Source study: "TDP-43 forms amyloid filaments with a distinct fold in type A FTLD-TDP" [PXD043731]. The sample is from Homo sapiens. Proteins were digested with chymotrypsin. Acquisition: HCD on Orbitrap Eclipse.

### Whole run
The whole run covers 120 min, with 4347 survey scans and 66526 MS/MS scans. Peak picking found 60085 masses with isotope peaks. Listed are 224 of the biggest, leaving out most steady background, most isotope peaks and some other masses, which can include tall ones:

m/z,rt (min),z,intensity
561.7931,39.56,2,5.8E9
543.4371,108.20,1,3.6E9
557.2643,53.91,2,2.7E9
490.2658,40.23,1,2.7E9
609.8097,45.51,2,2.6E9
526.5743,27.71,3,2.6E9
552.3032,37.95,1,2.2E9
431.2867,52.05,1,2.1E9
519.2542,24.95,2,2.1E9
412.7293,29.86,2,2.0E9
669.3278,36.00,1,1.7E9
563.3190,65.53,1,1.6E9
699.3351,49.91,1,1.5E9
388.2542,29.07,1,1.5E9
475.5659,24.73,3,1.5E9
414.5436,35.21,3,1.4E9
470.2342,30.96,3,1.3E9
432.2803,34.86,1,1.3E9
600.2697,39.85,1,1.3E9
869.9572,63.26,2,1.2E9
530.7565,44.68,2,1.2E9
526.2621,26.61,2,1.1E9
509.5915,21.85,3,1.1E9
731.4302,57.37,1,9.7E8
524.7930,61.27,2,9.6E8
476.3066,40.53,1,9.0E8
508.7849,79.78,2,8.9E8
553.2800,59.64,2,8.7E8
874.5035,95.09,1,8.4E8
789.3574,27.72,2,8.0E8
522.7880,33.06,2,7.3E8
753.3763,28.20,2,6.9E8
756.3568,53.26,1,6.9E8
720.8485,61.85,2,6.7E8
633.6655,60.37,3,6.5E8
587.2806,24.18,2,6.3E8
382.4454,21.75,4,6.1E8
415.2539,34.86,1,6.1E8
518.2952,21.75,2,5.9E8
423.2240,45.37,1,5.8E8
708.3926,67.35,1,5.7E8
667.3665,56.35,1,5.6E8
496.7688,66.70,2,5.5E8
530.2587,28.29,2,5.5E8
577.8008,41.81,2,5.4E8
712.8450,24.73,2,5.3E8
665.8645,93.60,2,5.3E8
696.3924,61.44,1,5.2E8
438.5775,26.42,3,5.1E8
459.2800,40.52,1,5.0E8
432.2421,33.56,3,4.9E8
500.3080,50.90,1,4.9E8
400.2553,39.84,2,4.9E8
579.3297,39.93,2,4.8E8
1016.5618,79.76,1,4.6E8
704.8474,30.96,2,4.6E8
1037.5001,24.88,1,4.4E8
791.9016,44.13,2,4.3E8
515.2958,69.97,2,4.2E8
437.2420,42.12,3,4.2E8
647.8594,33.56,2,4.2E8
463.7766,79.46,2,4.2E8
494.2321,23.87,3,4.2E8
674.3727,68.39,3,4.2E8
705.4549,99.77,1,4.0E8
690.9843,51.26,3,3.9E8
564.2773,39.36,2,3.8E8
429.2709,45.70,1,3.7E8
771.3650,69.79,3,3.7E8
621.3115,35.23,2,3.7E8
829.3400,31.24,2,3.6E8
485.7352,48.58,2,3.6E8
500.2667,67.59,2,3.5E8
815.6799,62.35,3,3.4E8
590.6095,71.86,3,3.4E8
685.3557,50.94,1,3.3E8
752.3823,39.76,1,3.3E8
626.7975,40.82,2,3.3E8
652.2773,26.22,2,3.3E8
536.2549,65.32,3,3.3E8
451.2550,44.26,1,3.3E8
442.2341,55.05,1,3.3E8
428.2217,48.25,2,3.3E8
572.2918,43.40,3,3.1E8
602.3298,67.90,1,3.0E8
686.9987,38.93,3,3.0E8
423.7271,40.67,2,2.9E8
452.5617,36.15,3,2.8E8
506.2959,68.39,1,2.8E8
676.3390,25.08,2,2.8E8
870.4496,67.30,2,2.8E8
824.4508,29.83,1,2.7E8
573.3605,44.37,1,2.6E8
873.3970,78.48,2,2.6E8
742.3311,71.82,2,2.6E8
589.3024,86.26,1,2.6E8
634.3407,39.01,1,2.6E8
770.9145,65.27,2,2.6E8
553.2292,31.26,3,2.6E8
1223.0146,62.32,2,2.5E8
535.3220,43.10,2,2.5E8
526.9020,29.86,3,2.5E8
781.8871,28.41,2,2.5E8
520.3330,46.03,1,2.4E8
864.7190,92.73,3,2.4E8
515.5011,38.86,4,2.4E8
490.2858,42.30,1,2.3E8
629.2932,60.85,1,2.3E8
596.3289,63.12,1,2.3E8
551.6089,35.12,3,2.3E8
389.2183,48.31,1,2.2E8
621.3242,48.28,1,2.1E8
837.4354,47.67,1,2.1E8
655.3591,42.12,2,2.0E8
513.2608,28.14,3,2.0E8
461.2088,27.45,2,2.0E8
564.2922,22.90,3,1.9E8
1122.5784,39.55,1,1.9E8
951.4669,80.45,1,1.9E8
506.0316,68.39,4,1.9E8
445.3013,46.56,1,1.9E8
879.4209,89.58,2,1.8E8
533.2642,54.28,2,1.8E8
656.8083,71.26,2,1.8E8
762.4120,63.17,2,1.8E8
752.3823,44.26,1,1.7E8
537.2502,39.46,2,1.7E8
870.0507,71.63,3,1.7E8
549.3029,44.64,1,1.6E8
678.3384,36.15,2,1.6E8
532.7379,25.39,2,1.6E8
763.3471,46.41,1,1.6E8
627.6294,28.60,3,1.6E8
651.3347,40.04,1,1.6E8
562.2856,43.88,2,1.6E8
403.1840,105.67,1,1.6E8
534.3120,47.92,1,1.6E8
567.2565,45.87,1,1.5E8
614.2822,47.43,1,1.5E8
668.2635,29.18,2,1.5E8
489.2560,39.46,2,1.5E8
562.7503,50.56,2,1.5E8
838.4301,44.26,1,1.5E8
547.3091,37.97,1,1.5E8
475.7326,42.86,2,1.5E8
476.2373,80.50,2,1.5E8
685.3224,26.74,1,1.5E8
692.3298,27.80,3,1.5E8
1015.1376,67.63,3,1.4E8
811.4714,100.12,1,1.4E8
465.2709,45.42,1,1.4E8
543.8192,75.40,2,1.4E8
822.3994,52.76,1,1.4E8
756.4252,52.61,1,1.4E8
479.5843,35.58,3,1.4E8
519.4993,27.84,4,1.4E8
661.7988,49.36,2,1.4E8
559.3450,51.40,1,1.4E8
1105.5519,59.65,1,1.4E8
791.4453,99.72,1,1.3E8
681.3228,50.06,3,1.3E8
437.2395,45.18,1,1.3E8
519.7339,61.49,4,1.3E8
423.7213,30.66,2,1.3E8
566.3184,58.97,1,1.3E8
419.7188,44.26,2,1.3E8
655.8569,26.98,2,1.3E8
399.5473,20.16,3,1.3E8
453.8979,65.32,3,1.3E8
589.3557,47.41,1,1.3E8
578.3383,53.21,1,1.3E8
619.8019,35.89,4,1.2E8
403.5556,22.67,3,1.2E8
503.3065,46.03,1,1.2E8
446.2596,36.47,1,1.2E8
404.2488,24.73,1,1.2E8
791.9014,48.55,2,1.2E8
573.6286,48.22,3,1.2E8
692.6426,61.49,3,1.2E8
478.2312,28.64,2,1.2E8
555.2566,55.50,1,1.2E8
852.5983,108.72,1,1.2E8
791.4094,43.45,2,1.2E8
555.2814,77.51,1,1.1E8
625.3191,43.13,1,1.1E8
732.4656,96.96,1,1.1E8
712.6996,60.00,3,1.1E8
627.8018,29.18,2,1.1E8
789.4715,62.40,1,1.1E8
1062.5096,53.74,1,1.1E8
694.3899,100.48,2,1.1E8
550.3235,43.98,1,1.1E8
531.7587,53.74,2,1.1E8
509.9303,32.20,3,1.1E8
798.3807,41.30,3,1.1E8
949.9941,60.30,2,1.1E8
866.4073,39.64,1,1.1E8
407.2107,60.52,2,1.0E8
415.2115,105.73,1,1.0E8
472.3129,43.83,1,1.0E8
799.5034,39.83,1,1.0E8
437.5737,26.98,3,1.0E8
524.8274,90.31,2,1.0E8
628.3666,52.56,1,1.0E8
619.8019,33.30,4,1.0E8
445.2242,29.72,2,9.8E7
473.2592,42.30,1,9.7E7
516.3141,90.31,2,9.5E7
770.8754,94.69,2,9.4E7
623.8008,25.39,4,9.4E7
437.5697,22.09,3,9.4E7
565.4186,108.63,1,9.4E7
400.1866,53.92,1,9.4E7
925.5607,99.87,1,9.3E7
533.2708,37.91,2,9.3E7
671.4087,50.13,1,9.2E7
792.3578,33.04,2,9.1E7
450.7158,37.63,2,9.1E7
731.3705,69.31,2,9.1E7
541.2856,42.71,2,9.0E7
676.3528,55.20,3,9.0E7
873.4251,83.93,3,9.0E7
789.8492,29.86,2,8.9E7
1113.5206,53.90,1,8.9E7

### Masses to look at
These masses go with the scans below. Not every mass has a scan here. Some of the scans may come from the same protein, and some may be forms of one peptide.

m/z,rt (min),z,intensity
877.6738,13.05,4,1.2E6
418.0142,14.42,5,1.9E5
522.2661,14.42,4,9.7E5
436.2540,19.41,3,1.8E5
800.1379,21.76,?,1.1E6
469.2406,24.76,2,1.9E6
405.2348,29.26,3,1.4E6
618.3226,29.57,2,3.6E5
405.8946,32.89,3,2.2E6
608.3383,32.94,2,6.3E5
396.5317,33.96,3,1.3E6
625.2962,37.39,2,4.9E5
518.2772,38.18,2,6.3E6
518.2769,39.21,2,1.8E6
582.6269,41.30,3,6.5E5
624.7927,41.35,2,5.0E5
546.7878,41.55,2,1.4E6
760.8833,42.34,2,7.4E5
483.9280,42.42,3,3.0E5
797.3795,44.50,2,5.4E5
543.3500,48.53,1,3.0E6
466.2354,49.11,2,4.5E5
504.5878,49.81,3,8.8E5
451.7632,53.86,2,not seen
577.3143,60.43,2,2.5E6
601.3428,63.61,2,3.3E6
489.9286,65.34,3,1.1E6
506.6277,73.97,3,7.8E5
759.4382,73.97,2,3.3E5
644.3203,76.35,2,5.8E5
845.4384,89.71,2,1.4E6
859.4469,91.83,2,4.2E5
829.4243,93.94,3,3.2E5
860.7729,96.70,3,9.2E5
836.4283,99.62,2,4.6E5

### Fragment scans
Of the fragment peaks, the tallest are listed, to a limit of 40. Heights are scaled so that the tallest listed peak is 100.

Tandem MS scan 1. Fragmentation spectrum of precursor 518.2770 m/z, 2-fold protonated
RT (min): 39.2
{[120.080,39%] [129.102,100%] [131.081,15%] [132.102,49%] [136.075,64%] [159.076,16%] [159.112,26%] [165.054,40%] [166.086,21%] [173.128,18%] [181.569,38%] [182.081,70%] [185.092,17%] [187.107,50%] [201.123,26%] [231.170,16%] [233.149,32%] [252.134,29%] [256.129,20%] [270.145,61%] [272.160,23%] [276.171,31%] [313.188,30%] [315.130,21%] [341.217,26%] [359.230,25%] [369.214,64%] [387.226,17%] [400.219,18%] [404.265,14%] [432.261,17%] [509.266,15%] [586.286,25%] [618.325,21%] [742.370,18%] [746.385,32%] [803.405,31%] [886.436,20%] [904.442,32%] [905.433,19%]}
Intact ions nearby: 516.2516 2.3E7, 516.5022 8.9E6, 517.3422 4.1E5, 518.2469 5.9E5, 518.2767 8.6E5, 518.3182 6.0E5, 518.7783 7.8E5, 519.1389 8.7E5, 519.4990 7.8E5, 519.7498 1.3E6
Explained peaks:
| m/z | ion |
|---|---|
| 132.10 | y1 +L |
| 233.15 | y2 +T |
| 276.17 | b2 +FK |
| 432.26 | b4 +GV |
| 618.33 | b6 +DA |
| 746.39 | b7 +Q |
| 803.41 | b8 +G |
| 272.16 | y3-H2O |
| 400.22 | y4-H2O |
| 586.29 | y6-H2O |
| 742.37 | y8-H2O |
| 886.44 | b9-H2O |
| 404.27 | a4 |
| 315.13 | internal-DAQ |
| 120.08 | imm(F) |
Proposed peptide: FKGVDAQGTL - 0.99
From: Myelin basic protein (MBP, P02686)

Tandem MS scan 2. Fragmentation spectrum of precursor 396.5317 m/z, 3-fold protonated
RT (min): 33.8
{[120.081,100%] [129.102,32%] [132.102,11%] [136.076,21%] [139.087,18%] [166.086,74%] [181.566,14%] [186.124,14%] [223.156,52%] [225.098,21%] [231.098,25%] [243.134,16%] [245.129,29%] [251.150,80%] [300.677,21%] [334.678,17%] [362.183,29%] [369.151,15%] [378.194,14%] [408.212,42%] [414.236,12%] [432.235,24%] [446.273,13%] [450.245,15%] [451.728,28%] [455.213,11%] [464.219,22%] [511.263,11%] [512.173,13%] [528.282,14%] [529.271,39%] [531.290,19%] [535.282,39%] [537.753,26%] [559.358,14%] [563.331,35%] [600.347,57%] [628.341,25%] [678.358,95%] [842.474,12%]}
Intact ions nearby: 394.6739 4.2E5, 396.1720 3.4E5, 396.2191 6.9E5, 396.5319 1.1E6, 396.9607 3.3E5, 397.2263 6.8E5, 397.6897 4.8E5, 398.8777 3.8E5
Explained peaks:
| m/z | ion |
|---|---|
| 166.09 | y1 +F |
| 450.25 | y3 +QR |
| 563.33 | y4 +L |
| 678.36 | y5 +D |
| 408.21 | y6(2+) +H |
| 451.73 | y7(2+) +S |
| 537.75 | y9(2+) +GD |
| 432.24 | y3-H2O |
| 120.08 | imm(F) |
Proposed peptide: LGDSHDLQRF - 0.99
From: Spectrin alpha chain, non-erythrocytic 1 (SPTAN1, Q13813)

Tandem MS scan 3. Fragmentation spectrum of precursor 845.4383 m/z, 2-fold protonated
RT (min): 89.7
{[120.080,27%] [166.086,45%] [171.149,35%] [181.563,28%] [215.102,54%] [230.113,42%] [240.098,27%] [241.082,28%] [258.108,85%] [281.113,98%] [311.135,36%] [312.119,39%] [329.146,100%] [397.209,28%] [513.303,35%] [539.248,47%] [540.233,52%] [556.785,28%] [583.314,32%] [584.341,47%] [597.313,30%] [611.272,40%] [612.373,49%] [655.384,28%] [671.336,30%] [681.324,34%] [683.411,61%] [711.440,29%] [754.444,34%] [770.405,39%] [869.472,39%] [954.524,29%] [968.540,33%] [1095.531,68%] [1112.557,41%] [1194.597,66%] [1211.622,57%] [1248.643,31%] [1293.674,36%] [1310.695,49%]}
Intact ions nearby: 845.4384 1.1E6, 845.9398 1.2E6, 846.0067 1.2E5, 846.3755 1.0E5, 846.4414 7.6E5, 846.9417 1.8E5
Explained peaks:
| m/z | ion |
|---|---|
| 166.09 | y1 +F |
| 281.11 | y2 +D |
| 1248.64 | y12 |
| 258.11 | b2 +QE |
| 329.15 | b3 +A |
| 1112.56 | b11 |
| 556.79 | b11(2+) |
| 1211.62 | b12 +V |
| 1310.70 | b13 +V |
| 240.10 | b2-H2O |
| 241.08 | b2-NH3 |
| 311.14 | b3-H2O |
| 312.12 | b3-NH3 |
| 539.25 | b5-H2O |
| 540.23 | b5-NH3 |
| 611.27 | b6-NH3 |
| 681.32 | b7-H2O |
| 1095.53 | b11-NH3 |
| 1194.60 | b12-NH3 |
| 597.31 | b12-H2O(2+) |
| 1293.67 | b13-NH3 |
| 230.11 | a2 |
| 215.10 | internal-VD |
| 120.08 | imm(F) |
Proposed peptide: QEALDAAGDKLVVVDF - 0.99
From: Thioredoxin (TXN, P10599)

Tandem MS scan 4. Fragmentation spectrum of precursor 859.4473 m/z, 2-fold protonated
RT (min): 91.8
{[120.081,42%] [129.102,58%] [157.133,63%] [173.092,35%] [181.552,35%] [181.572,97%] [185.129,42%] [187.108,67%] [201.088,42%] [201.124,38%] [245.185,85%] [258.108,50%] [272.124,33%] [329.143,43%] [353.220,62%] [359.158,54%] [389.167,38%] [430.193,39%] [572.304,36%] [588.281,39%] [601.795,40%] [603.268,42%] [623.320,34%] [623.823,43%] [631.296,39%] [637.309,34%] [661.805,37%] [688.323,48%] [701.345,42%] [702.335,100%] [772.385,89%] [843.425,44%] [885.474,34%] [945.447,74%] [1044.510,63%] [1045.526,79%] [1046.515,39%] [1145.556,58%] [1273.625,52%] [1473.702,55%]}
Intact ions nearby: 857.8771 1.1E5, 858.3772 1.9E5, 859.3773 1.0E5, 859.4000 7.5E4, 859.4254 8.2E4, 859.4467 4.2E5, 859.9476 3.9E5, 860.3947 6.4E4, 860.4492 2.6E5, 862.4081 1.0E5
Explained peaks:
| m/z | ion |
|---|---|
| 245.19 | y2 +LL |
| 187.11 | b2 +VS |
| 389.17 | b4 +SD |
| 631.30 | b6 +EL |
| 702.34 | b7 +A |
| 945.45 | b9 +KD |
| 1044.51 | b10 +V |
| 1145.56 | b11 +T |
| 601.80 | b12(2+) +G |
| 1273.63 | b13 +A |
| 637.31 | b13(2+) |
| 1473.70 | b15 +EA |
| 258.11 | internal-GAE |
| 272.12 | internal-AEA |
| 329.14 | internal-GAEA |
| 359.16 | internal-TGAE |
Proposed peptide: VSSDELAKDVTGAEALL - 0.99
From: Spectrin alpha chain, non-erythrocytic 1 (SPTAN1, Q13813)

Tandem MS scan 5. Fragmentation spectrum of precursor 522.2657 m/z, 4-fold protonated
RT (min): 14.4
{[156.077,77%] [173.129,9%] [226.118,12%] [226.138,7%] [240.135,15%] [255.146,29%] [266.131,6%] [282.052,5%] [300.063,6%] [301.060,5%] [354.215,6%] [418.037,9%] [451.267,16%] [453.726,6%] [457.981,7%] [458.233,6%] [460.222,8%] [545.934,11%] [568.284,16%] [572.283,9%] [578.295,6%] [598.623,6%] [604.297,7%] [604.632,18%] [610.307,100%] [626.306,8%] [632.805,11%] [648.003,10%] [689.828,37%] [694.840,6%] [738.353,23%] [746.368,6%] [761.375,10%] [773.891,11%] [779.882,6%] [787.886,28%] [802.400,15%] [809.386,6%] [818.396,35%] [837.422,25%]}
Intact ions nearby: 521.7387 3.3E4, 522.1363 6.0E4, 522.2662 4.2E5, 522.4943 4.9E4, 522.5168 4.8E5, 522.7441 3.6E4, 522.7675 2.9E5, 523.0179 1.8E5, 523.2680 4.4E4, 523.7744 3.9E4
Explained peaks:
| m/z | ion |
|---|---|
| 156.08 | y1 +H |
| 255.15 | y2 +V |
| 354.22 | y3 +V |
| 451.27 | y4 +P |
| 226.14 | y4(2+) |
| 809.39 | y7 +DEN |
| 626.31 | y11(2+) |
| 694.84 | y12(2+) +H |
| 738.35 | y13(2+) +S |
| 802.40 | y14(2+) +K |
| 610.31 | y16(3+) +PQ |
| 457.98 | y16(4+) |
| 648.00 | y17(3+) +L |
| 761.38 | b14(2+) |
| 818.40 | b15(2+) +N |
| 545.93 | b15(3+) |
| 460.22 | y8-H2O(2+) |
| 240.14 | b3-H2O |
| 226.12 | internal-PQ |
| 458.23 | y16(4+) 13C |
Proposed peptide: GSLPQKSHGRTQDENPVVH - 0.99
From: Myelin basic protein (MBP, P02686)

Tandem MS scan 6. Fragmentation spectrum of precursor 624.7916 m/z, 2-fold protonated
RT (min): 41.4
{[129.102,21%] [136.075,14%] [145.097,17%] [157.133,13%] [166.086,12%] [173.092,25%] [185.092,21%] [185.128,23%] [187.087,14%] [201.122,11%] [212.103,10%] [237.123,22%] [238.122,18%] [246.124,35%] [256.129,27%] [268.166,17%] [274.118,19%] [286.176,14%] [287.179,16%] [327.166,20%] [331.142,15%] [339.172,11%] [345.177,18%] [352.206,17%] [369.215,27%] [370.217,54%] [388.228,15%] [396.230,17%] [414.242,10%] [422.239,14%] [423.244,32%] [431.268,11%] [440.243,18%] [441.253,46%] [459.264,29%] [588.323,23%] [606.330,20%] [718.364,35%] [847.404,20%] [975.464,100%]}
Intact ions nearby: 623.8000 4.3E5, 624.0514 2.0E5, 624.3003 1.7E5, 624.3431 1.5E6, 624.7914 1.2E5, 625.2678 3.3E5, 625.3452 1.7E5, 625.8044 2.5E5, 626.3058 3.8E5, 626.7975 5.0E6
Explained peaks:
| m/z | ion |
|---|---|
| 718.36 | y7 |
| 847.40 | y8 +E |
| 975.46 | y10 +GA |
| 274.12 | b2 +SW |
| 331.14 | b3 +G |
| 246.12 | a2 |
Proposed peptide: SWGAEGQRPGFG - 0.90
From: Myelin basic protein (MBP, P02686)

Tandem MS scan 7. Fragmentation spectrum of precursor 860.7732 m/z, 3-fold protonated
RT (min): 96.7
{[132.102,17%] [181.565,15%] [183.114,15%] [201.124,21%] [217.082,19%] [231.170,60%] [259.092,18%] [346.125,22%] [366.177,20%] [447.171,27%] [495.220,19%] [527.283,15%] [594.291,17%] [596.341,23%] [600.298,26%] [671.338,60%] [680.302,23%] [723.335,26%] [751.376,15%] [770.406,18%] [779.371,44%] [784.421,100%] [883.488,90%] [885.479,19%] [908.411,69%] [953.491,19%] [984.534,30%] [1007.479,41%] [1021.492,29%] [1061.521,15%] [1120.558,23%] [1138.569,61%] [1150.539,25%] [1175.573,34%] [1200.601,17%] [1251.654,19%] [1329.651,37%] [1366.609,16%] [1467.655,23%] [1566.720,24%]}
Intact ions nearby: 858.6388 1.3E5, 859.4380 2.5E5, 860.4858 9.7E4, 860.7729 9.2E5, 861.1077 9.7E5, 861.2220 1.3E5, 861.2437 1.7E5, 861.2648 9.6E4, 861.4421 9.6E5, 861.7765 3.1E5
Explained peaks:
| m/z | ion |
|---|---|
| 132.10 | y1 +L |
| 231.17 | y2 +V |
| 596.34 | y5 +HVE |
| 953.49 | y8 +DLE |
| 1138.57 | y10 +GQ |
| 1251.65 | y11 +L |
| 600.30 | b5 |
| 671.34 | b6 +A |
| 784.42 | b7 +I |
| 883.49 | b8 +V |
| 984.53 | b9 +T |
| 1200.60 | b11 +SE |
| 1329.65 | b12 +E |
| 1061.52 | b19(2+) |
| 1175.57 | b21(2+) +VE |
| 1120.56 | y10-H2O |
| 527.28 | b10-H2O(2+) |
| 183.11 | internal-VT-H2O |
| 201.12 | internal-VT |
| 217.08 | internal-SE |
| 259.09 | internal-EE |
| 346.13 | internal-SEE |
| 366.18 | internal-EHV |
| 447.17 | internal-TSEE |
| 495.22 | internal-DLEH |
Proposed peptide: INDKEAIVTSEELGQDLEHVEVL - 0.99
From: Spectrin alpha chain, non-erythrocytic 1 (SPTAN1, Q13813)

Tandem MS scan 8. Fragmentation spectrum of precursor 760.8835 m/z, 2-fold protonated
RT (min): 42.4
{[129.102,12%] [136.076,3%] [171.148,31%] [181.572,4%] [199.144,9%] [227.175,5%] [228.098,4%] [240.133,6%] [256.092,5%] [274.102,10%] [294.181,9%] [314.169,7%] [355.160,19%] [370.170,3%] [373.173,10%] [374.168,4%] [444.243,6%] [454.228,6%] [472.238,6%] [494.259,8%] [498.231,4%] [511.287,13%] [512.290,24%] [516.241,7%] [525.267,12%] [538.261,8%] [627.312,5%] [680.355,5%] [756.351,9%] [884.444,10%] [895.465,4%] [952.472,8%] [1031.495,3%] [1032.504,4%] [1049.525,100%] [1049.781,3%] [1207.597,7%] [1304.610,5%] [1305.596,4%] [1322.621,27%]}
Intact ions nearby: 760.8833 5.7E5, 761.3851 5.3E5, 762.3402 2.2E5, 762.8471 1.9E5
Explained peaks:
| m/z | ion |
|---|---|
| 294.18 | y2 +KF |
| 494.26 | y4 +AE |
| 680.36 | y6 +SV |
| 952.47 | y9 +GSQ |
| 1049.53 | y10 +P |
| 525.27 | y10(2+) |
| 1207.60 | y12 +GT |
| 1322.62 | y13 +D |
| 199.14 | b2 +VV |
| 314.17 | b3 +D |
| 472.24 | b5 +GT |
| 1032.50 | y10-NH3 |
| 1304.61 | y13-H2O |
| 1305.60 | y13-NH3 |
| 454.23 | b5-H2O |
| 171.15 | a2 |
| 444.24 | a5 |
| 256.09 | internal-DGT-H2O |
| 274.10 | internal-DGT |
| 370.17 | internal-PGSQ |
| 373.17 | internal-VDGT |
Proposed peptide: VVDGTPGSQSVAEKF - 0.99
From: A-type potassium channel modulatory protein DPP6 (DPP6, P42658)

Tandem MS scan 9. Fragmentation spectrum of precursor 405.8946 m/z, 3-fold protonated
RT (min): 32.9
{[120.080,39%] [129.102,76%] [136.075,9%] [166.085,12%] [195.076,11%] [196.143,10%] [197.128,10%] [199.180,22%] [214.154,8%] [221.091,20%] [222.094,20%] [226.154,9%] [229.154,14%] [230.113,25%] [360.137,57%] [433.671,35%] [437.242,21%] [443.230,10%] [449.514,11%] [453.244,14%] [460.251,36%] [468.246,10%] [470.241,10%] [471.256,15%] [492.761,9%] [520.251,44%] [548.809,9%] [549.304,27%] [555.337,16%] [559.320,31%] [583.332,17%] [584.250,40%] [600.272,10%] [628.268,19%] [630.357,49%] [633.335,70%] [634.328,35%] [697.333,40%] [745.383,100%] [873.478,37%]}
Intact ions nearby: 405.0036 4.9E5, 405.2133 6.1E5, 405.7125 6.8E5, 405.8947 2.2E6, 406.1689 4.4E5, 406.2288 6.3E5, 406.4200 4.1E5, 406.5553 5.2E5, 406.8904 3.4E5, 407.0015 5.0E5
Explained peaks:
| m/z | ion |
|---|---|
| 460.25 | y4 |
| 559.32 | y5 +V |
| 630.36 | y6 +A |
| 745.38 | y7 +D |
| 873.48 | y8 +K |
| 437.24 | y8(2+) |
| 230.11 | b2 +TQ |
| 548.81 | y10-H2O(2+) |
| 549.30 | y10-NH3(2+) |
Proposed peptide: TQIKDAVRDGL - 0.99
From: T-complex protein 1 subunit zeta (CCT6A, P40227)

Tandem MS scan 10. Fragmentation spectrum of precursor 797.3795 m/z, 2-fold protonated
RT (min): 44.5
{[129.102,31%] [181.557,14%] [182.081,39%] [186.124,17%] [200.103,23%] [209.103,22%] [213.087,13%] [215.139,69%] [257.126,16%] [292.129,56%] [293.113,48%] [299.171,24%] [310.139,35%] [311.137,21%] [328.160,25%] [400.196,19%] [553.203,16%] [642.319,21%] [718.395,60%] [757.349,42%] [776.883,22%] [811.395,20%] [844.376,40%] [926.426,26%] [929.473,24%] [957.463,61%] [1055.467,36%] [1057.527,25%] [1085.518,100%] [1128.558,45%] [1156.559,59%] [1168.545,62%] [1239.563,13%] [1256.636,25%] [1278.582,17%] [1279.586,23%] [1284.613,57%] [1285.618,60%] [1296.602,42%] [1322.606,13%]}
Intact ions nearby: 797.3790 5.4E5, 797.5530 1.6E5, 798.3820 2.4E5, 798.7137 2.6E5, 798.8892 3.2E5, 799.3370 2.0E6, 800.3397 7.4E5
Explained peaks:
| m/z | ion |
|---|---|
| 182.08 | y1 +Y |
| 310.14 | y2 +Q |
| 400.20 | b3 +RQD |
| 642.32 | b5 +LE |
| 757.35 | b6 +D |
| 844.38 | b7 +S |
| 957.46 | b8 +L |
| 1085.52 | b9 +Q |
| 1156.56 | b10 +A |
| 1284.61 | b11 +Q |
| 292.13 | y2-H2O |
| 293.11 | y2-NH3 |
| 1057.53 | a9 |
| 1128.56 | a10 |
| 328.16 | internal-QAQ |
| 1285.62 | b11 13C |
Proposed peptide: RQDLEDSLQAQQY - 0.99
From: Spectrin alpha chain, non-erythrocytic 1 (SPTAN1, Q13813)

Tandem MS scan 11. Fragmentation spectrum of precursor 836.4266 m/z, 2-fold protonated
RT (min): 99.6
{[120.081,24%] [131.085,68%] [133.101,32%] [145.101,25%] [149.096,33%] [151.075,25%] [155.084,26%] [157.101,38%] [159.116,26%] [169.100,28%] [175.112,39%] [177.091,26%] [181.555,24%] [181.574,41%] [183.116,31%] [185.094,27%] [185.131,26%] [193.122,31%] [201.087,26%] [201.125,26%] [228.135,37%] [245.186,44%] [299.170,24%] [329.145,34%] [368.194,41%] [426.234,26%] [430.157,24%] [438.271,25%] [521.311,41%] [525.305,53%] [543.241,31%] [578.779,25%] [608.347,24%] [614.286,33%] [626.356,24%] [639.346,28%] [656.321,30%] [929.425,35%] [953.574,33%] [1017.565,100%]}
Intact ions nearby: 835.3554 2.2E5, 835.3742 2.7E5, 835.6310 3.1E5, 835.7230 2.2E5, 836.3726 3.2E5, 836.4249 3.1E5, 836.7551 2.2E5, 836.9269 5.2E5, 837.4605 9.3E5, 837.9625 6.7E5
Explained peaks:
| m/z | ion |
|---|---|
| 245.19 | y2 +LL |
| 228.14 | b2 +IN |
| 299.17 | b3 +A |
| 543.24 | b5 +DE |
| 656.32 | b6 +L |
| 929.43 | b9 +ASD |
| 626.36 | y7-H2O |
Proposed peptide: INADELASDVAGAEALL - 0.90
From: Spectrin alpha chain, non-erythrocytic 1 (SPTAN1, Q13813)

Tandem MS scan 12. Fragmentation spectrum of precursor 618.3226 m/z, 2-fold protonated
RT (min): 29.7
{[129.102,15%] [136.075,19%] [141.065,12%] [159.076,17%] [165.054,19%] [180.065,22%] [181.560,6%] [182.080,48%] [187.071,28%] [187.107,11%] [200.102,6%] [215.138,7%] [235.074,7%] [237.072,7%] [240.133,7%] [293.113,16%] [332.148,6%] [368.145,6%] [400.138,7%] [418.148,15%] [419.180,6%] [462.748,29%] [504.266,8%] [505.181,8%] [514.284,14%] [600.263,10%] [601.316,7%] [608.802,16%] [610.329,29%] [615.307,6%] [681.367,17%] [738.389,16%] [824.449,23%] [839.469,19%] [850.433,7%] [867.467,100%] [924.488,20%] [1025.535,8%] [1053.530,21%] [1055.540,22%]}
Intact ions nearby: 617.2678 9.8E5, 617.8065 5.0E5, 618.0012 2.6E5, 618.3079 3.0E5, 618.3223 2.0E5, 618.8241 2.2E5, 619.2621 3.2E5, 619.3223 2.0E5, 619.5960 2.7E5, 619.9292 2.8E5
Explained peaks:
| m/z | ion |
|---|---|
| 514.28 | y5 |
| 601.32 | y6 +S |
| 738.39 | y7 +H |
| 200.10 | b3 +AAG |
| 215.14 | y2-H2O |
Proposed peptide: AAGAGVAHSPPSTL - 0.90
From: Lamin-B2 (LMNB2, Q03252)

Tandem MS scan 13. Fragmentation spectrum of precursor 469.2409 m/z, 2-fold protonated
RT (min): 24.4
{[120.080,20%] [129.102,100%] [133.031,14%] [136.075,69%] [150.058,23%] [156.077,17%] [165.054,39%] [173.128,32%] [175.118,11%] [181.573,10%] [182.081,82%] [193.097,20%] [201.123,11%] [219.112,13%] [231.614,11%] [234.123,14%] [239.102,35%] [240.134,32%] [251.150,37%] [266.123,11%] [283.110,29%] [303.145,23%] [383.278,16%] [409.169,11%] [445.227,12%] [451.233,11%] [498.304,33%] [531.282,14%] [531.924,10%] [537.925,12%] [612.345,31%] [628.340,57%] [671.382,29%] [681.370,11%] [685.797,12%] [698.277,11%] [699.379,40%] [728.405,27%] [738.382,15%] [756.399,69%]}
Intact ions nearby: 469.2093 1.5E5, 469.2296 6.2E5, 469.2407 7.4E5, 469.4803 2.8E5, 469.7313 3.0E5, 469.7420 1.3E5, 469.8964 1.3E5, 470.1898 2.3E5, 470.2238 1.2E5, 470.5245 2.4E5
Explained peaks:
| m/z | ion |
|---|---|
| 182.08 | y1 +Y |
| 239.10 | y2 +G |
| 383.28 | b3 +RII |
| 498.30 | b4 +D |
| 612.35 | b6 +GG |
| 699.38 | b7 +S |
| 756.40 | b8 +G |
| 681.37 | b7-H2O |
| 738.38 | b8-H2O |
| 671.38 | a7 |
| 728.41 | a8 |
| 136.08 | imm(Y) |
Proposed peptide: RIIDGGSGY - 0.99
From: Cartilage acidic protein 1 (CRTAC1, Q9NQ79)

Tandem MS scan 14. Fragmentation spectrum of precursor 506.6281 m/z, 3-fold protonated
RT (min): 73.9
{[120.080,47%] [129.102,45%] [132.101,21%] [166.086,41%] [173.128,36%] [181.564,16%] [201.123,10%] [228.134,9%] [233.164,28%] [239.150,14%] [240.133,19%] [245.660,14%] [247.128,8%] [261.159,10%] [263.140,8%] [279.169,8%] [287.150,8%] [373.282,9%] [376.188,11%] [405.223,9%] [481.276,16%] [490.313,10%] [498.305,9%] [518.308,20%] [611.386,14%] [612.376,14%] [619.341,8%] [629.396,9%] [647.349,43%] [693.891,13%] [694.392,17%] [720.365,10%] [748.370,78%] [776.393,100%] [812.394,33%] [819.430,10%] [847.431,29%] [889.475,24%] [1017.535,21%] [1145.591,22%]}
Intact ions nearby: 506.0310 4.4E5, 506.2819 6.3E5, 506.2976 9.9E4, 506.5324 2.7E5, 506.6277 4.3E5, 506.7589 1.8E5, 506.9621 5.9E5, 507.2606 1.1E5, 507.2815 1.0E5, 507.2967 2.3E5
Explained peaks:
| m/z | ion |
|---|---|
| 132.10 | y1 +L |
| 373.28 | y3 +KI |
| 629.40 | y5 +QQ |
| 405.22 | b3 +FRT |
| 518.31 | b4 +I |
| 647.35 | b5 +E |
| 776.39 | b6 +E |
| 889.48 | b7 +L |
| 1017.54 | b8 +Q |
| 1145.59 | b9 +Q |
| 693.89 | b11(2+) +KI |
| 612.38 | y5-NH3 |
| 287.15 | b2-NH3 |
| 490.31 | a4 |
| 498.31 | internal-LQQK |
| 120.08 | imm(F) |
| 694.39 | b11(2+) 13C |
Proposed peptide: FRTIEELQQKIL - 0.99

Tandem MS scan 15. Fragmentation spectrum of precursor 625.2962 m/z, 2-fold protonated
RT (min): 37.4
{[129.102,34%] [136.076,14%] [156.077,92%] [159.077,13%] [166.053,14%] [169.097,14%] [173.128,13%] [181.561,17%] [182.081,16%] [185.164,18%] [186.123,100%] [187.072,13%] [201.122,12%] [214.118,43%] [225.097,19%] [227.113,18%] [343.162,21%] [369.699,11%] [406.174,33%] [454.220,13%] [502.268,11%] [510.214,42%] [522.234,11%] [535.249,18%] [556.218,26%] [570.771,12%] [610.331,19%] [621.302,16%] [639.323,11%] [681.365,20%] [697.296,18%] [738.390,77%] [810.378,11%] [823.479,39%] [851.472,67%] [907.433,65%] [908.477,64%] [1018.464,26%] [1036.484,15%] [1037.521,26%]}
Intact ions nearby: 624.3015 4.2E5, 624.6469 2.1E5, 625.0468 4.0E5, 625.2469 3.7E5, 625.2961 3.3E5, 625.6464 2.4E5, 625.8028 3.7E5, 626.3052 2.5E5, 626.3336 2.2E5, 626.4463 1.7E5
Explained peaks:
| m/z | ion |
|---|---|
| 182.08 | y1 +Y |
| 406.17 | y3 +HS |
| 697.30 | y5 +YQ |
| 810.38 | y6 +I |
| 907.43 | y7 +P |
| 454.22 | y7(2+) |
| 1036.48 | y8 +E |
| 214.12 | b2 +NV |
| 343.16 | b3 +E |
| 1018.46 | y8-H2O |
| 186.12 | a2 |
| 502.27 | internal-PIYQ |
| 639.32 | internal-PIYQH |
| 136.08 | imm(Y) |
Proposed peptide: NVEPIYQHSY - 0.99
From: A-type potassium channel modulatory protein DPP6 (DPP6, P42658)

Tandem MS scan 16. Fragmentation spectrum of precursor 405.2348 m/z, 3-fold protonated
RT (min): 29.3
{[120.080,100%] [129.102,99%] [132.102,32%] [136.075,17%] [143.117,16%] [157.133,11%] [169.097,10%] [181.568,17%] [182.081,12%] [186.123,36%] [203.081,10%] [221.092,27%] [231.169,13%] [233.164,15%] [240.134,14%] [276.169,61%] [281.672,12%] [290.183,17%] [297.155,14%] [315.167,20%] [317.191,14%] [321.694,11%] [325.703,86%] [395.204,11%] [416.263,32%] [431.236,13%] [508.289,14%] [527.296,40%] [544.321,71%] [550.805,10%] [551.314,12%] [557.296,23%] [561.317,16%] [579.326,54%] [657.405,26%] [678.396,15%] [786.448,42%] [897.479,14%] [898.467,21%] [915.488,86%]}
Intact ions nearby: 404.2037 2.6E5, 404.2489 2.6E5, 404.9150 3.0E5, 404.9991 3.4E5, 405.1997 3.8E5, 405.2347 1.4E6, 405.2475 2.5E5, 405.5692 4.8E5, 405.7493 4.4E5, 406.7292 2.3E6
Explained peaks:
| m/z | ion |
|---|---|
| 132.10 | y1 +L |
| 416.26 | y3 +QR |
| 544.32 | y4 +Q |
| 657.41 | y5 +I |
| 786.45 | y6 +E |
| 915.49 | y7 +E |
| 550.81 | y9(2+) +GK |
| 557.30 | b5 |
| 527.30 | y4-NH3 |
| 897.48 | y7-H2O |
| 898.47 | y7-NH3 |
| 143.12 | a2 |
| 297.16 | internal-GKE-H2O |
| 315.17 | internal-GKE |
Proposed peptide: IGKEEIQQRL - 0.99
From: Spectrin alpha chain, non-erythrocytic 1 (SPTAN1, Q13813)

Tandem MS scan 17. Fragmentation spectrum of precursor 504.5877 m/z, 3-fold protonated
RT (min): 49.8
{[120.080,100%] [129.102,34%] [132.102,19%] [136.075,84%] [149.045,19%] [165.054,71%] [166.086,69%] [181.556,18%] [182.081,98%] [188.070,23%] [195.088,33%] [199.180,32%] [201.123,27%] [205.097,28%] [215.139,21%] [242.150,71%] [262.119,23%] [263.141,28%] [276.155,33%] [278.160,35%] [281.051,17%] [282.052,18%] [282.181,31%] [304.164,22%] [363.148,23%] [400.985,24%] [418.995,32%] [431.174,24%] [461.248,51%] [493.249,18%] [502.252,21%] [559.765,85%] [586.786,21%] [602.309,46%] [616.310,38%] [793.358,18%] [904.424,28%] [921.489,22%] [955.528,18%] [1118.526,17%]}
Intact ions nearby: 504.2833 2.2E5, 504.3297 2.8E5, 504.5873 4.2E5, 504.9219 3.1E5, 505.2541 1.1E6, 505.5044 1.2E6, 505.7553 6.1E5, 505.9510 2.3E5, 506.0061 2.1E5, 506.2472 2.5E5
Explained peaks:
| m/z | ion |
|---|---|
| 182.08 | y1 +Y |
| 904.42 | b8 |
| 502.25 | b9(2+) +V |
| 1118.53 | b10 +D |
| 559.77 | b10(2+) |
| 616.31 | b11(2+) +I |
| 263.14 | y2-H2O |
| 493.25 | b9-H2O(2+) |
| 120.08 | imm(F) |
| 136.08 | imm(Y) |
Proposed peptide: ADFNRDGKVDIVY - 0.90
From: Cartilage acidic protein 1 (CRTAC1, Q9NQ79)

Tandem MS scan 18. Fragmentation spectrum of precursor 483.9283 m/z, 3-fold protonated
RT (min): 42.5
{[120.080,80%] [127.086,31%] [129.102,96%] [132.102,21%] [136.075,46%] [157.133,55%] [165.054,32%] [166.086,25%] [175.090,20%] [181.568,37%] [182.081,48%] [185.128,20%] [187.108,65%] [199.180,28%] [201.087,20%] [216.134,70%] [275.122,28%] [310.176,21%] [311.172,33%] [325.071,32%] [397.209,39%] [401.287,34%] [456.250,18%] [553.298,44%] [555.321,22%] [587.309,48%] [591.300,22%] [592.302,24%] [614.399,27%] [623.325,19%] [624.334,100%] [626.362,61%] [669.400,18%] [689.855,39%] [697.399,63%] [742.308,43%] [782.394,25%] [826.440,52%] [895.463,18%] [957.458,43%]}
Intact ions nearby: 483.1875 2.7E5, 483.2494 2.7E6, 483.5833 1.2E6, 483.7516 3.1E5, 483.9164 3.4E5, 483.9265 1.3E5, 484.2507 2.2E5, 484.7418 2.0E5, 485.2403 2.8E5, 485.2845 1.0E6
Explained peaks:
| m/z | ion |
|---|---|
| 182.08 | y1 +Y |
| 310.18 | y2 +K |
| 397.21 | y3 +S |
| 553.30 | y5 +GV |
| 624.33 | y6 +A |
| 185.13 | b2 +AL |
| 456.25 | b4 +RD |
| 555.32 | b5 +V |
| 626.36 | b6 +A |
| 697.40 | b7 +A |
| 826.44 | b8 +E |
| 157.13 | a2 |
| 669.40 | a7 |
| 136.08 | imm(Y) |
Proposed peptide: ALRDVAAEAGVSKY - 0.99
From: Cartilage acidic protein 1 (CRTAC1, Q9NQ79)

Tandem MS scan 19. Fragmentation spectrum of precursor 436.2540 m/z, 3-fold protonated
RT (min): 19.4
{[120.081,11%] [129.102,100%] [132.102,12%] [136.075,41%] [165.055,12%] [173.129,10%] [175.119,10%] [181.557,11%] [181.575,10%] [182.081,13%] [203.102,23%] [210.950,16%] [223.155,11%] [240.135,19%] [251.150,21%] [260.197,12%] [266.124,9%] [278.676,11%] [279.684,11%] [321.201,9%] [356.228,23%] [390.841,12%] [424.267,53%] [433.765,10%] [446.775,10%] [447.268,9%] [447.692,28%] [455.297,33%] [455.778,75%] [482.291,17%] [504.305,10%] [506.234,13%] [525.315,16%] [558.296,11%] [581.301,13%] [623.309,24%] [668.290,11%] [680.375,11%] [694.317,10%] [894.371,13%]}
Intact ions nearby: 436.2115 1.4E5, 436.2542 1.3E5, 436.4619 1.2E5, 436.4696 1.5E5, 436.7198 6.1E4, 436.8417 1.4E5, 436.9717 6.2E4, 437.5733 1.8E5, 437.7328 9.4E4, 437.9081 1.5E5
Explained peaks:
| m/z | ion |
|---|---|
| 203.10 | y2 +PS |
| 356.23 | b3 +KNI |
| 455.30 | b4 +V |
| 278.68 | b5(2+) +T |
| 455.78 | b8(2+) +PRT |
| 504.31 | b9(2+) +P |
| 446.78 | b8-H2O(2+) |
| 447.27 | b8-NH3(2+) |
Proposed peptide: KNIVTPRTPPPS - 0.99
From: Myelin basic protein (MBP, P02686)

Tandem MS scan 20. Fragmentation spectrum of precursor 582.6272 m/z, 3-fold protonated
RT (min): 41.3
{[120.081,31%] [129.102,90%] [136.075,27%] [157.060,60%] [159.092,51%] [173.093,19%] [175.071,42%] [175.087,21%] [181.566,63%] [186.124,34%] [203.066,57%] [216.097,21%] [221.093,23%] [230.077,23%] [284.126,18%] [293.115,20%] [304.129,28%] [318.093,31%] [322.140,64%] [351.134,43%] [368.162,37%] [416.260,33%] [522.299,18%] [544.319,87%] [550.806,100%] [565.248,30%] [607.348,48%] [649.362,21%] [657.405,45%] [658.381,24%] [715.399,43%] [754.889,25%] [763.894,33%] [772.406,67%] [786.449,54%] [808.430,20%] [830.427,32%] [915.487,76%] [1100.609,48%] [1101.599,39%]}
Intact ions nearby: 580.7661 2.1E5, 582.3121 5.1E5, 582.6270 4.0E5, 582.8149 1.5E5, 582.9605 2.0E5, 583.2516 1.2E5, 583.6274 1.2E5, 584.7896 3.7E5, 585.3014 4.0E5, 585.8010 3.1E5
Against scan 16, this peptide measures about 532.18 Da heavier. The peaks in common include scan 16's y3, y4, y5, y6, y7 and y9(2+).
Explained peaks:
| m/z | ion |
|---|---|
| 416.26 | y3 +QRL |
| 544.32 | y4 +Q |
| 657.41 | y5 +I |
| 786.45 | y6 +E |
| 915.49 | y7 +E |
| 522.30 | y8(2+) +K |
| 1100.61 | y9 +G |
| 550.81 | y9(2+) |
| 607.35 | y10(2+) +I |
| 772.41 | y13(2+) +DNT |
| 203.07 | b2 +SD |
| 318.09 | b3 +D |
| 649.36 | y11-NH3(2+) |
| 763.89 | y13-NH3(2+) |
| 175.07 | a2 |
| 186.12 | internal-GK |
| 216.10 | internal-NT |
| 230.08 | internal-DN |
Proposed peptide: SDDNTIGKEEIQQRL - 0.99
From: Spectrin alpha chain, non-erythrocytic 1 (SPTAN1, Q13813)

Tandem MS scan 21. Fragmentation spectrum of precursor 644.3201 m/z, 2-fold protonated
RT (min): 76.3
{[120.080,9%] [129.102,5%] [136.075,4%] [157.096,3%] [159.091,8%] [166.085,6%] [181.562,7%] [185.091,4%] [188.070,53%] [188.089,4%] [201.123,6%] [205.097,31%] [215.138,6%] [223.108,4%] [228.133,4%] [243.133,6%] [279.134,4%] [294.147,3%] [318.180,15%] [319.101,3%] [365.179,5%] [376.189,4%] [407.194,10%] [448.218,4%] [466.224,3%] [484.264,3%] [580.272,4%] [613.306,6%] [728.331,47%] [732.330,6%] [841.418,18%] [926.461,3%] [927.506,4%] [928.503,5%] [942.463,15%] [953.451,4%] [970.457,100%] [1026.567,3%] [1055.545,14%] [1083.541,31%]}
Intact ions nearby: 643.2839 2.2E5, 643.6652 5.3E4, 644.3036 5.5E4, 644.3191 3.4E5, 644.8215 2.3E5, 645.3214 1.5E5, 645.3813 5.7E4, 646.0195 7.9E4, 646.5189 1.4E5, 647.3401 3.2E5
Explained peaks:
| m/z | ion |
|---|---|
| 205.10 | y1 +W |
| 318.18 | y2 +L |
| 484.26 | b4 |
| 613.31 | b5 +E |
| 728.33 | b6 +D |
| 841.42 | b7 +I |
| 970.46 | b8 +E |
| 1083.54 | b9 +L |
| 942.46 | a8 |
| 1055.55 | a9 |
| 215.14 | internal-IE-CO |
| 243.13 | internal-IE |
| 159.09 | imm(W) |
Proposed peptide: NRNVEDIELW - 0.99
From: Spectrin alpha chain, non-erythrocytic 1 (SPTAN1, Q13813)

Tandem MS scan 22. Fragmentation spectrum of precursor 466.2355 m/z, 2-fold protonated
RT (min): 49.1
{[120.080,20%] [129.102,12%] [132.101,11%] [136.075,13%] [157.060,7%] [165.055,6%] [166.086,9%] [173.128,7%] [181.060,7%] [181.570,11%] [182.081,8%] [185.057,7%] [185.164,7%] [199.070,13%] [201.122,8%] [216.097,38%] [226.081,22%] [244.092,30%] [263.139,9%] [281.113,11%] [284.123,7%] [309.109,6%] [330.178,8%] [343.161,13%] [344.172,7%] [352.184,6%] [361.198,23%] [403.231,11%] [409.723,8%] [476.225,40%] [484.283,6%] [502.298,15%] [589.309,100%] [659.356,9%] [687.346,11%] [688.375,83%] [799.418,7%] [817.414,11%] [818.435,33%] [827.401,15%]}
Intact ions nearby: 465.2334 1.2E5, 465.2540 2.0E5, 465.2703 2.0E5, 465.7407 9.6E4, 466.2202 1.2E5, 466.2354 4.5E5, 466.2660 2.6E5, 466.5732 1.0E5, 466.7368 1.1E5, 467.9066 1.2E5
Explained peaks:
| m/z | ion |
|---|---|
| 361.20 | y2 +RW |
| 476.23 | y3 +D |
| 589.31 | y4 +L |
| 688.38 | y5 +V |
| 817.41 | y6 +E |
| 244.09 | b2 +NE |
| 343.16 | b3 +V |
| 344.17 | y2-NH3 |
| 226.08 | b2-H2O |
| 216.10 | a2 |
| 484.28 | internal-VLDR |
Proposed peptide: NEVLDRW - 0.99
From: Spectrin alpha chain, non-erythrocytic 1 (SPTAN1, Q13813)

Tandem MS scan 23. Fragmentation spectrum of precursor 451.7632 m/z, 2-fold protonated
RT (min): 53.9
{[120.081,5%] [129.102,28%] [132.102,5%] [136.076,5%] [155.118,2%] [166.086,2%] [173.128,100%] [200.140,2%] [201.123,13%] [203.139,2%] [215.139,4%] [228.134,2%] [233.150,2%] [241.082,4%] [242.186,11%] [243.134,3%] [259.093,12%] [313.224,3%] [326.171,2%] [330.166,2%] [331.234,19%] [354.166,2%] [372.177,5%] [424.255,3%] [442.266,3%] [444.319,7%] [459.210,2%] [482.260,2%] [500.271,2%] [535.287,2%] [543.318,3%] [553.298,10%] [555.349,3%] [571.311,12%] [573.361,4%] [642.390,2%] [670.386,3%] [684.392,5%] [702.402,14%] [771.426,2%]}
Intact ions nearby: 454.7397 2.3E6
Explained peaks:
| m/z | ion |
|---|---|
| 132.10 | y1 +L |
| 203.14 | y2 +A |
| 331.23 | y3 +K |
| 444.32 | y4 +I |
| 573.36 | y5 +E |
| 702.40 | y6 +E |
| 201.12 | b2 +SL |
| 330.17 | b3 +E |
| 459.21 | b4 +E |
| 771.43 | b7 +IKA |
| 313.22 | y3-H2O |
| 555.35 | y5-H2O |
| 684.39 | y6-H2O |
| 173.13 | a2 |
| 200.14 | internal-KA |
| 215.14 | internal-LE-CO |
| 241.08 | internal-EE-H2O |
| 242.19 | internal-IK |
| 243.13 | internal-LE |
| 259.09 | internal-EE |
| 354.17 | internal-LEE-H2O |
| 372.18 | internal-LEE |
| 442.27 | internal-EIKA |
| 500.27 | internal-EEIK |
Proposed peptide: SLEEIKAL - 0.99
From: Spectrin alpha chain, non-erythrocytic 1 (SPTAN1, Q13813)

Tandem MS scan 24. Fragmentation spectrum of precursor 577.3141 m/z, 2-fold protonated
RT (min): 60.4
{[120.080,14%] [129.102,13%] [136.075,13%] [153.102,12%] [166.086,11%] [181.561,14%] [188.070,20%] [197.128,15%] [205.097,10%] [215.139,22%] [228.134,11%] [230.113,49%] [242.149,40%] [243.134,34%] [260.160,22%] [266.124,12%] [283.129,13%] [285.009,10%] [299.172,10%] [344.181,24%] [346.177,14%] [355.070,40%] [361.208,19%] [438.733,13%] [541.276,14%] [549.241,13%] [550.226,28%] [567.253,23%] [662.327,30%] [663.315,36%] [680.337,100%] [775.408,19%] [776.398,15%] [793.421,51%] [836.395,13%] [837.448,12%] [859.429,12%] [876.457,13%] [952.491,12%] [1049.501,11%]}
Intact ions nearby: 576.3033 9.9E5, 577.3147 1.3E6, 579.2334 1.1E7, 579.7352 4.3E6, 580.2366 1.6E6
Explained peaks:
| m/z | ion |
|---|---|
| 260.16 | y2 +QL |
| 361.21 | y3 +T |
| 266.12 | b2 +QH |
| 567.25 | b5 +TAE |
| 680.34 | b6 +L |
| 793.42 | b7 +I |
| 242.15 | y2-H2O |
| 243.13 | y2-NH3 |
| 344.18 | y3-NH3 |
| 549.24 | b5-H2O |
| 550.23 | b5-NH3 |
| 662.33 | b6-H2O |
| 663.32 | b6-NH3 |
| 775.41 | b7-H2O |
| 776.40 | b7-NH3 |
| 876.46 | b8-H2O |
| 438.73 | b8-H2O(2+) |
| 197.13 | internal-IT-H2O |
| 215.14 | internal-IT |
| 230.11 | internal-TQ |
Proposed peptide: QHTAELITQL - 0.98
From: A-type potassium channel modulatory protein DPP6 (DPP6, P42658)

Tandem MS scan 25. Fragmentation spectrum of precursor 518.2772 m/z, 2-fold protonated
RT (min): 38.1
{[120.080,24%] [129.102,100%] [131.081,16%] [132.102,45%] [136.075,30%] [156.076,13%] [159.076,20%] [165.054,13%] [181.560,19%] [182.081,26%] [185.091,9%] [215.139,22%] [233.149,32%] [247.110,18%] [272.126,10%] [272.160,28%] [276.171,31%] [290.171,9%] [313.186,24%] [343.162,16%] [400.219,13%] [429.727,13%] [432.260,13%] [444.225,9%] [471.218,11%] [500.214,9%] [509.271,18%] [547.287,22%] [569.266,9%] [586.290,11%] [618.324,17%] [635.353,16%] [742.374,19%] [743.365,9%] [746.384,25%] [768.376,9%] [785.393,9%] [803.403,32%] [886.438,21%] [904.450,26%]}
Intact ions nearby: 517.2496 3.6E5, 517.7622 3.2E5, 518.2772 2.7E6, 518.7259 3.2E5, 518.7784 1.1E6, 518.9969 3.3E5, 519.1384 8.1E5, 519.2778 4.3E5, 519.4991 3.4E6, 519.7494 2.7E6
The same precursor as scan 1. The peaks in common include that scan's b2, b4, b6, b7, b8, y1 and y2.
Explained peaks:
| m/z | ion |
|---|---|
| 132.10 | y1 +L |
| 233.15 | y2 +T |
| 290.17 | y3 +G |
| 276.17 | b2 +FK |
| 432.26 | b4 +GV |
| 547.29 | b5 +D |
| 618.32 | b6 +A |
| 746.38 | b7 +Q |
| 803.40 | b8 +G |
| 904.45 | b9 +T |
| 215.14 | y2-H2O |
| 272.16 | y3-H2O |
| 400.22 | y4-H2O |
| 742.37 | y8-H2O |
| 785.39 | b8-H2O |
| 886.44 | b9-H2O |
| 509.27 | precursor-H2O(2+) |
| 131.08 | internal-GT-CO |
| 159.08 | internal-GT |
| 272.13 | internal-GVD |
| 343.16 | internal-GVDA |
| 120.08 | imm(F) |
Proposed peptide: FKGVDAQGTL - 0.99
From: Myelin basic protein (MBP, P02686)

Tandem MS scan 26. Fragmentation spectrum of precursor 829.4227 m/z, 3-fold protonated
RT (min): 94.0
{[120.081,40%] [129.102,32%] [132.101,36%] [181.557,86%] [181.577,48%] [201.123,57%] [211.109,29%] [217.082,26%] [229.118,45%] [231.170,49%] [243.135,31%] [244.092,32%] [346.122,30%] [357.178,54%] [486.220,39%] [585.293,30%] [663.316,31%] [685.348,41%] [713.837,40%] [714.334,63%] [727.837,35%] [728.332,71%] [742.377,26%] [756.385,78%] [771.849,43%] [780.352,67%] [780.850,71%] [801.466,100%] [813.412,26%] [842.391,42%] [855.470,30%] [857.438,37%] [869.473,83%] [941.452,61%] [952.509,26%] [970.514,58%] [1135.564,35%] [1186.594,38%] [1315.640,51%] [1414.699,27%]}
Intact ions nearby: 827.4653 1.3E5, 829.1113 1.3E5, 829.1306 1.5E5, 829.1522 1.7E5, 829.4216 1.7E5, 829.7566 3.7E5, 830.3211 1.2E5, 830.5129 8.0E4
Explained peaks:
| m/z | ion |
|---|---|
| 132.10 | y1 +L |
| 231.17 | y2 +V |
| 357.18 | b3 +INE |
| 243.14 | b4(2+) +K |
| 685.35 | b6 +EA |
| 756.39 | b7 +A |
| 869.47 | b8 +L |
| 970.51 | b9 +T |
| 1186.59 | b11 +SE |
| 1315.64 | b12 +E |
| 1414.70 | b13 +V |
| 211.11 | b2-NH3 |
| 952.51 | b9-H2O |
| 585.29 | b11-NH3(2+) |
| 941.45 | b18-H2O(2+) |
| 244.09 | internal-GAD |
| 346.12 | internal-SEE |
| 486.22 | internal-DLEQ |
Proposed peptide: INEKEAALTSEEVGADLEQVEVL - 0.99
From: Spectrin alpha chain, non-erythrocytic 1 (SPTAN1, Q13813)

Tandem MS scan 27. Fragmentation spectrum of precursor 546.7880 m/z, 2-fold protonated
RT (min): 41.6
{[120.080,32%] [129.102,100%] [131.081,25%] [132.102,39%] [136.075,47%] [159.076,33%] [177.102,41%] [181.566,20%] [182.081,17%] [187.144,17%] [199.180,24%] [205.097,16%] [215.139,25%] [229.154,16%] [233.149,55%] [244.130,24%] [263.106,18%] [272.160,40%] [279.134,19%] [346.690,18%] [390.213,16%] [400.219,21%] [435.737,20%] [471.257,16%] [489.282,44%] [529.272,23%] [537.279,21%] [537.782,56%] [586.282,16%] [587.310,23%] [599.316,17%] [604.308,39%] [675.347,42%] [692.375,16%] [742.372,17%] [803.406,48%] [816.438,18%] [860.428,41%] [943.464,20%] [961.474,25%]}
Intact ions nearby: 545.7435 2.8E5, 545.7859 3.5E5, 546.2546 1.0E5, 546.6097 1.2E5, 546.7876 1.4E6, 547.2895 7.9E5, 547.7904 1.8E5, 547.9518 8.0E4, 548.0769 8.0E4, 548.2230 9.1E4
Compared with scan 25, this peptide measures about 57.02 Da heavier. The peaks in common include scan 25's y1 and y2. Shifted by that mass: scan 25's b4 to 489.28 (b5 here), b5 to 604.31 (b6 here), b6 to 675.35 (b7 here), b7 to 803.41 (b8 here), b8 to 860.43 (b9 here).
Explained peaks:
| m/z | ion |
|---|---|
| 132.10 | y1 +L |
| 233.15 | y2 +T |
| 205.10 | b2 +GF |
| 390.21 | b4 +KG |
| 489.28 | b5 +V |
| 604.31 | b6 +D |
| 675.35 | b7 +A |
| 803.41 | b8 +Q |
| 860.43 | b9 +G |
| 961.47 | b10 +T |
| 215.14 | y2-H2O |
| 272.16 | y3-H2O |
| 400.22 | y4-H2O |
| 471.26 | y5-H2O |
| 586.28 | y6-H2O |
| 742.37 | y8-H2O |
| 435.74 | y9-H2O(2+) |
| 943.46 | b10-H2O |
| 177.10 | a2 |
| 537.78 | precursor-H2O(2+) |
| 131.08 | internal-GT-CO |
| 159.08 | internal-GT |
| 120.08 | imm(F) |
Proposed peptide: GFKGVDAQGTL - 0.99
From: Myelin basic protein (MBP, P02686)

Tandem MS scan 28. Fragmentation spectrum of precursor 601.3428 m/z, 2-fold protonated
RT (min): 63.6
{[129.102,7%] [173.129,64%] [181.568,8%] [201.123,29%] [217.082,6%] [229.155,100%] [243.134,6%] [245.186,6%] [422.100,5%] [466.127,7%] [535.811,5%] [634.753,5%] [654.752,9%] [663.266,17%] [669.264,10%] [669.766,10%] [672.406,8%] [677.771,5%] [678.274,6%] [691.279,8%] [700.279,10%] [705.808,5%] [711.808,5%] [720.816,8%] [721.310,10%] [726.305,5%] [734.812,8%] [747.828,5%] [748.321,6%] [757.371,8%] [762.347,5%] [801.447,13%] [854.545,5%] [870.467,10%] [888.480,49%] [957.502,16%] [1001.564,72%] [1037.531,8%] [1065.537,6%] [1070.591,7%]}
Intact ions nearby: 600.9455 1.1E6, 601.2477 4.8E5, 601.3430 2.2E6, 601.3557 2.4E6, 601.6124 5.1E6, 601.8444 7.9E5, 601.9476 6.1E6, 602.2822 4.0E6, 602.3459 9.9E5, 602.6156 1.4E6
Explained peaks:
| m/z | ion |
|---|---|
| 245.19 | y2 +LL |
| 672.41 | y6 |
| 801.45 | y7 +E |
| 888.48 | y8 +S |
| 1001.56 | y9 +L |
| 201.12 | b2 +TV |
| 957.50 | b9 |
| 1070.59 | b10 +L |
| 870.47 | y8-H2O |
| 173.13 | a2 |
| 217.08 | internal-SE |
Proposed peptide: TVLSEERAALL - 0.99
From: Spectrin alpha chain, non-erythrocytic 1 (SPTAN1, Q13813)

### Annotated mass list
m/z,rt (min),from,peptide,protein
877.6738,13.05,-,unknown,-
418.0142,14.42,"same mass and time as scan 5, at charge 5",GSLPQKSHGRTQDENPVVH,MBP
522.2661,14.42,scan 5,GSLPQKSHGRTQDENPVVH,MBP
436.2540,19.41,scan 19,KNIVTPRTPPPS,MBP
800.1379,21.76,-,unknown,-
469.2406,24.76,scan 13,RIIDGGSGY,CRTAC1
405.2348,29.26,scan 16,IGKEEIQQRL,SPTAN1
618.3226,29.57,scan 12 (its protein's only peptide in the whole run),AAGAGVAHSPPSTL,LMNB2 (rests on one peptide)
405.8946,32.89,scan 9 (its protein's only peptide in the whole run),TQIKDAVRDGL,CCT6A (rests on one peptide)
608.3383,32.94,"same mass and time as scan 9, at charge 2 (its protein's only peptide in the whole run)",TQIKDAVRDGL,CCT6A (rests on one peptide)
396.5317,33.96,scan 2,LGDSHDLQRF,SPTAN1
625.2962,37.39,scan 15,NVEPIYQHSY,DPP6
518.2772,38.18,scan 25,FKGVDAQGTL,MBP
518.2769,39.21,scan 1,FKGVDAQGTL,MBP
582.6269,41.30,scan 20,SDDNTIGKEEIQQRL,SPTAN1
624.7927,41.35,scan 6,SWGAEGQRPGFG,MBP
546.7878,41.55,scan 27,GFKGVDAQGTL,MBP
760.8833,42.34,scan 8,VVDGTPGSQSVAEKF,DPP6
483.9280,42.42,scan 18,ALRDVAAEAGVSKY,CRTAC1
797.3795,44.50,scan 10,RQDLEDSLQAQQY,SPTAN1
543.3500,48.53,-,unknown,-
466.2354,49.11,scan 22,NEVLDRW,SPTAN1
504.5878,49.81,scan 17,ADFNRDGKVDIVY,CRTAC1
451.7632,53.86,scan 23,SLEEIKAL,SPTAN1
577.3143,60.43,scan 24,QHTAELITQL,DPP6
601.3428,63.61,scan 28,TVLSEERAALL,SPTAN1
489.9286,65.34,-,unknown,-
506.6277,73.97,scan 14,FRTIEELQQKIL,-
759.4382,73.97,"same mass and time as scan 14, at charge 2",FRTIEELQQKIL,-
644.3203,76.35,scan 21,NRNVEDIELW,SPTAN1
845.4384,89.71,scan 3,QEALDAAGDKLVVVDF,TXN
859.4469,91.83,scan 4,VSSDELAKDVTGAEALL,SPTAN1
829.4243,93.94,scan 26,INEKEAALTSEEVGADLEQVEVL,SPTAN1
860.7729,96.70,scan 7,INDKEAIVTSEELGQDLEHVEVL,SPTAN1
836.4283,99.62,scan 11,INADELASDVAGAEALL,SPTAN1

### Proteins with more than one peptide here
- Scans 1, 5, 6, 19, 25 and 27: 5 peptides of Myelin basic protein (MBP, P02686). These scans cover residues 204-222, 225-236, 249-260 and 274-284 of its 304 residues.
- Scans 2, 4, 7, 10, 11, 16, 20, 21, 22, 23, 26 and 28: 12 peptides of Spectrin alpha chain, non-erythrocytic 1 (SPTAN1, Q13813). These scans cover residues 165-187, 384-400, 443-453, 684-693, 883-895, 1107-1129, 1335-1344, 1362-1378, 1527-1533, 1831-1845 and 2122-2129 of its 2472 residues.
- Scans 8, 15 and 24: 3 peptides of A-type potassium channel modulatory protein DPP6 (DPP6, P42658). These scans cover residues 206-215, 627-641 and 798-807 of its 865 residues.
- Scans 13, 17 and 18: 3 peptides of Cartilage acidic protein 1 (CRTAC1, Q9NQ79). These scans cover residues 224-237, 298-310 and 475-483 of its 661 residues.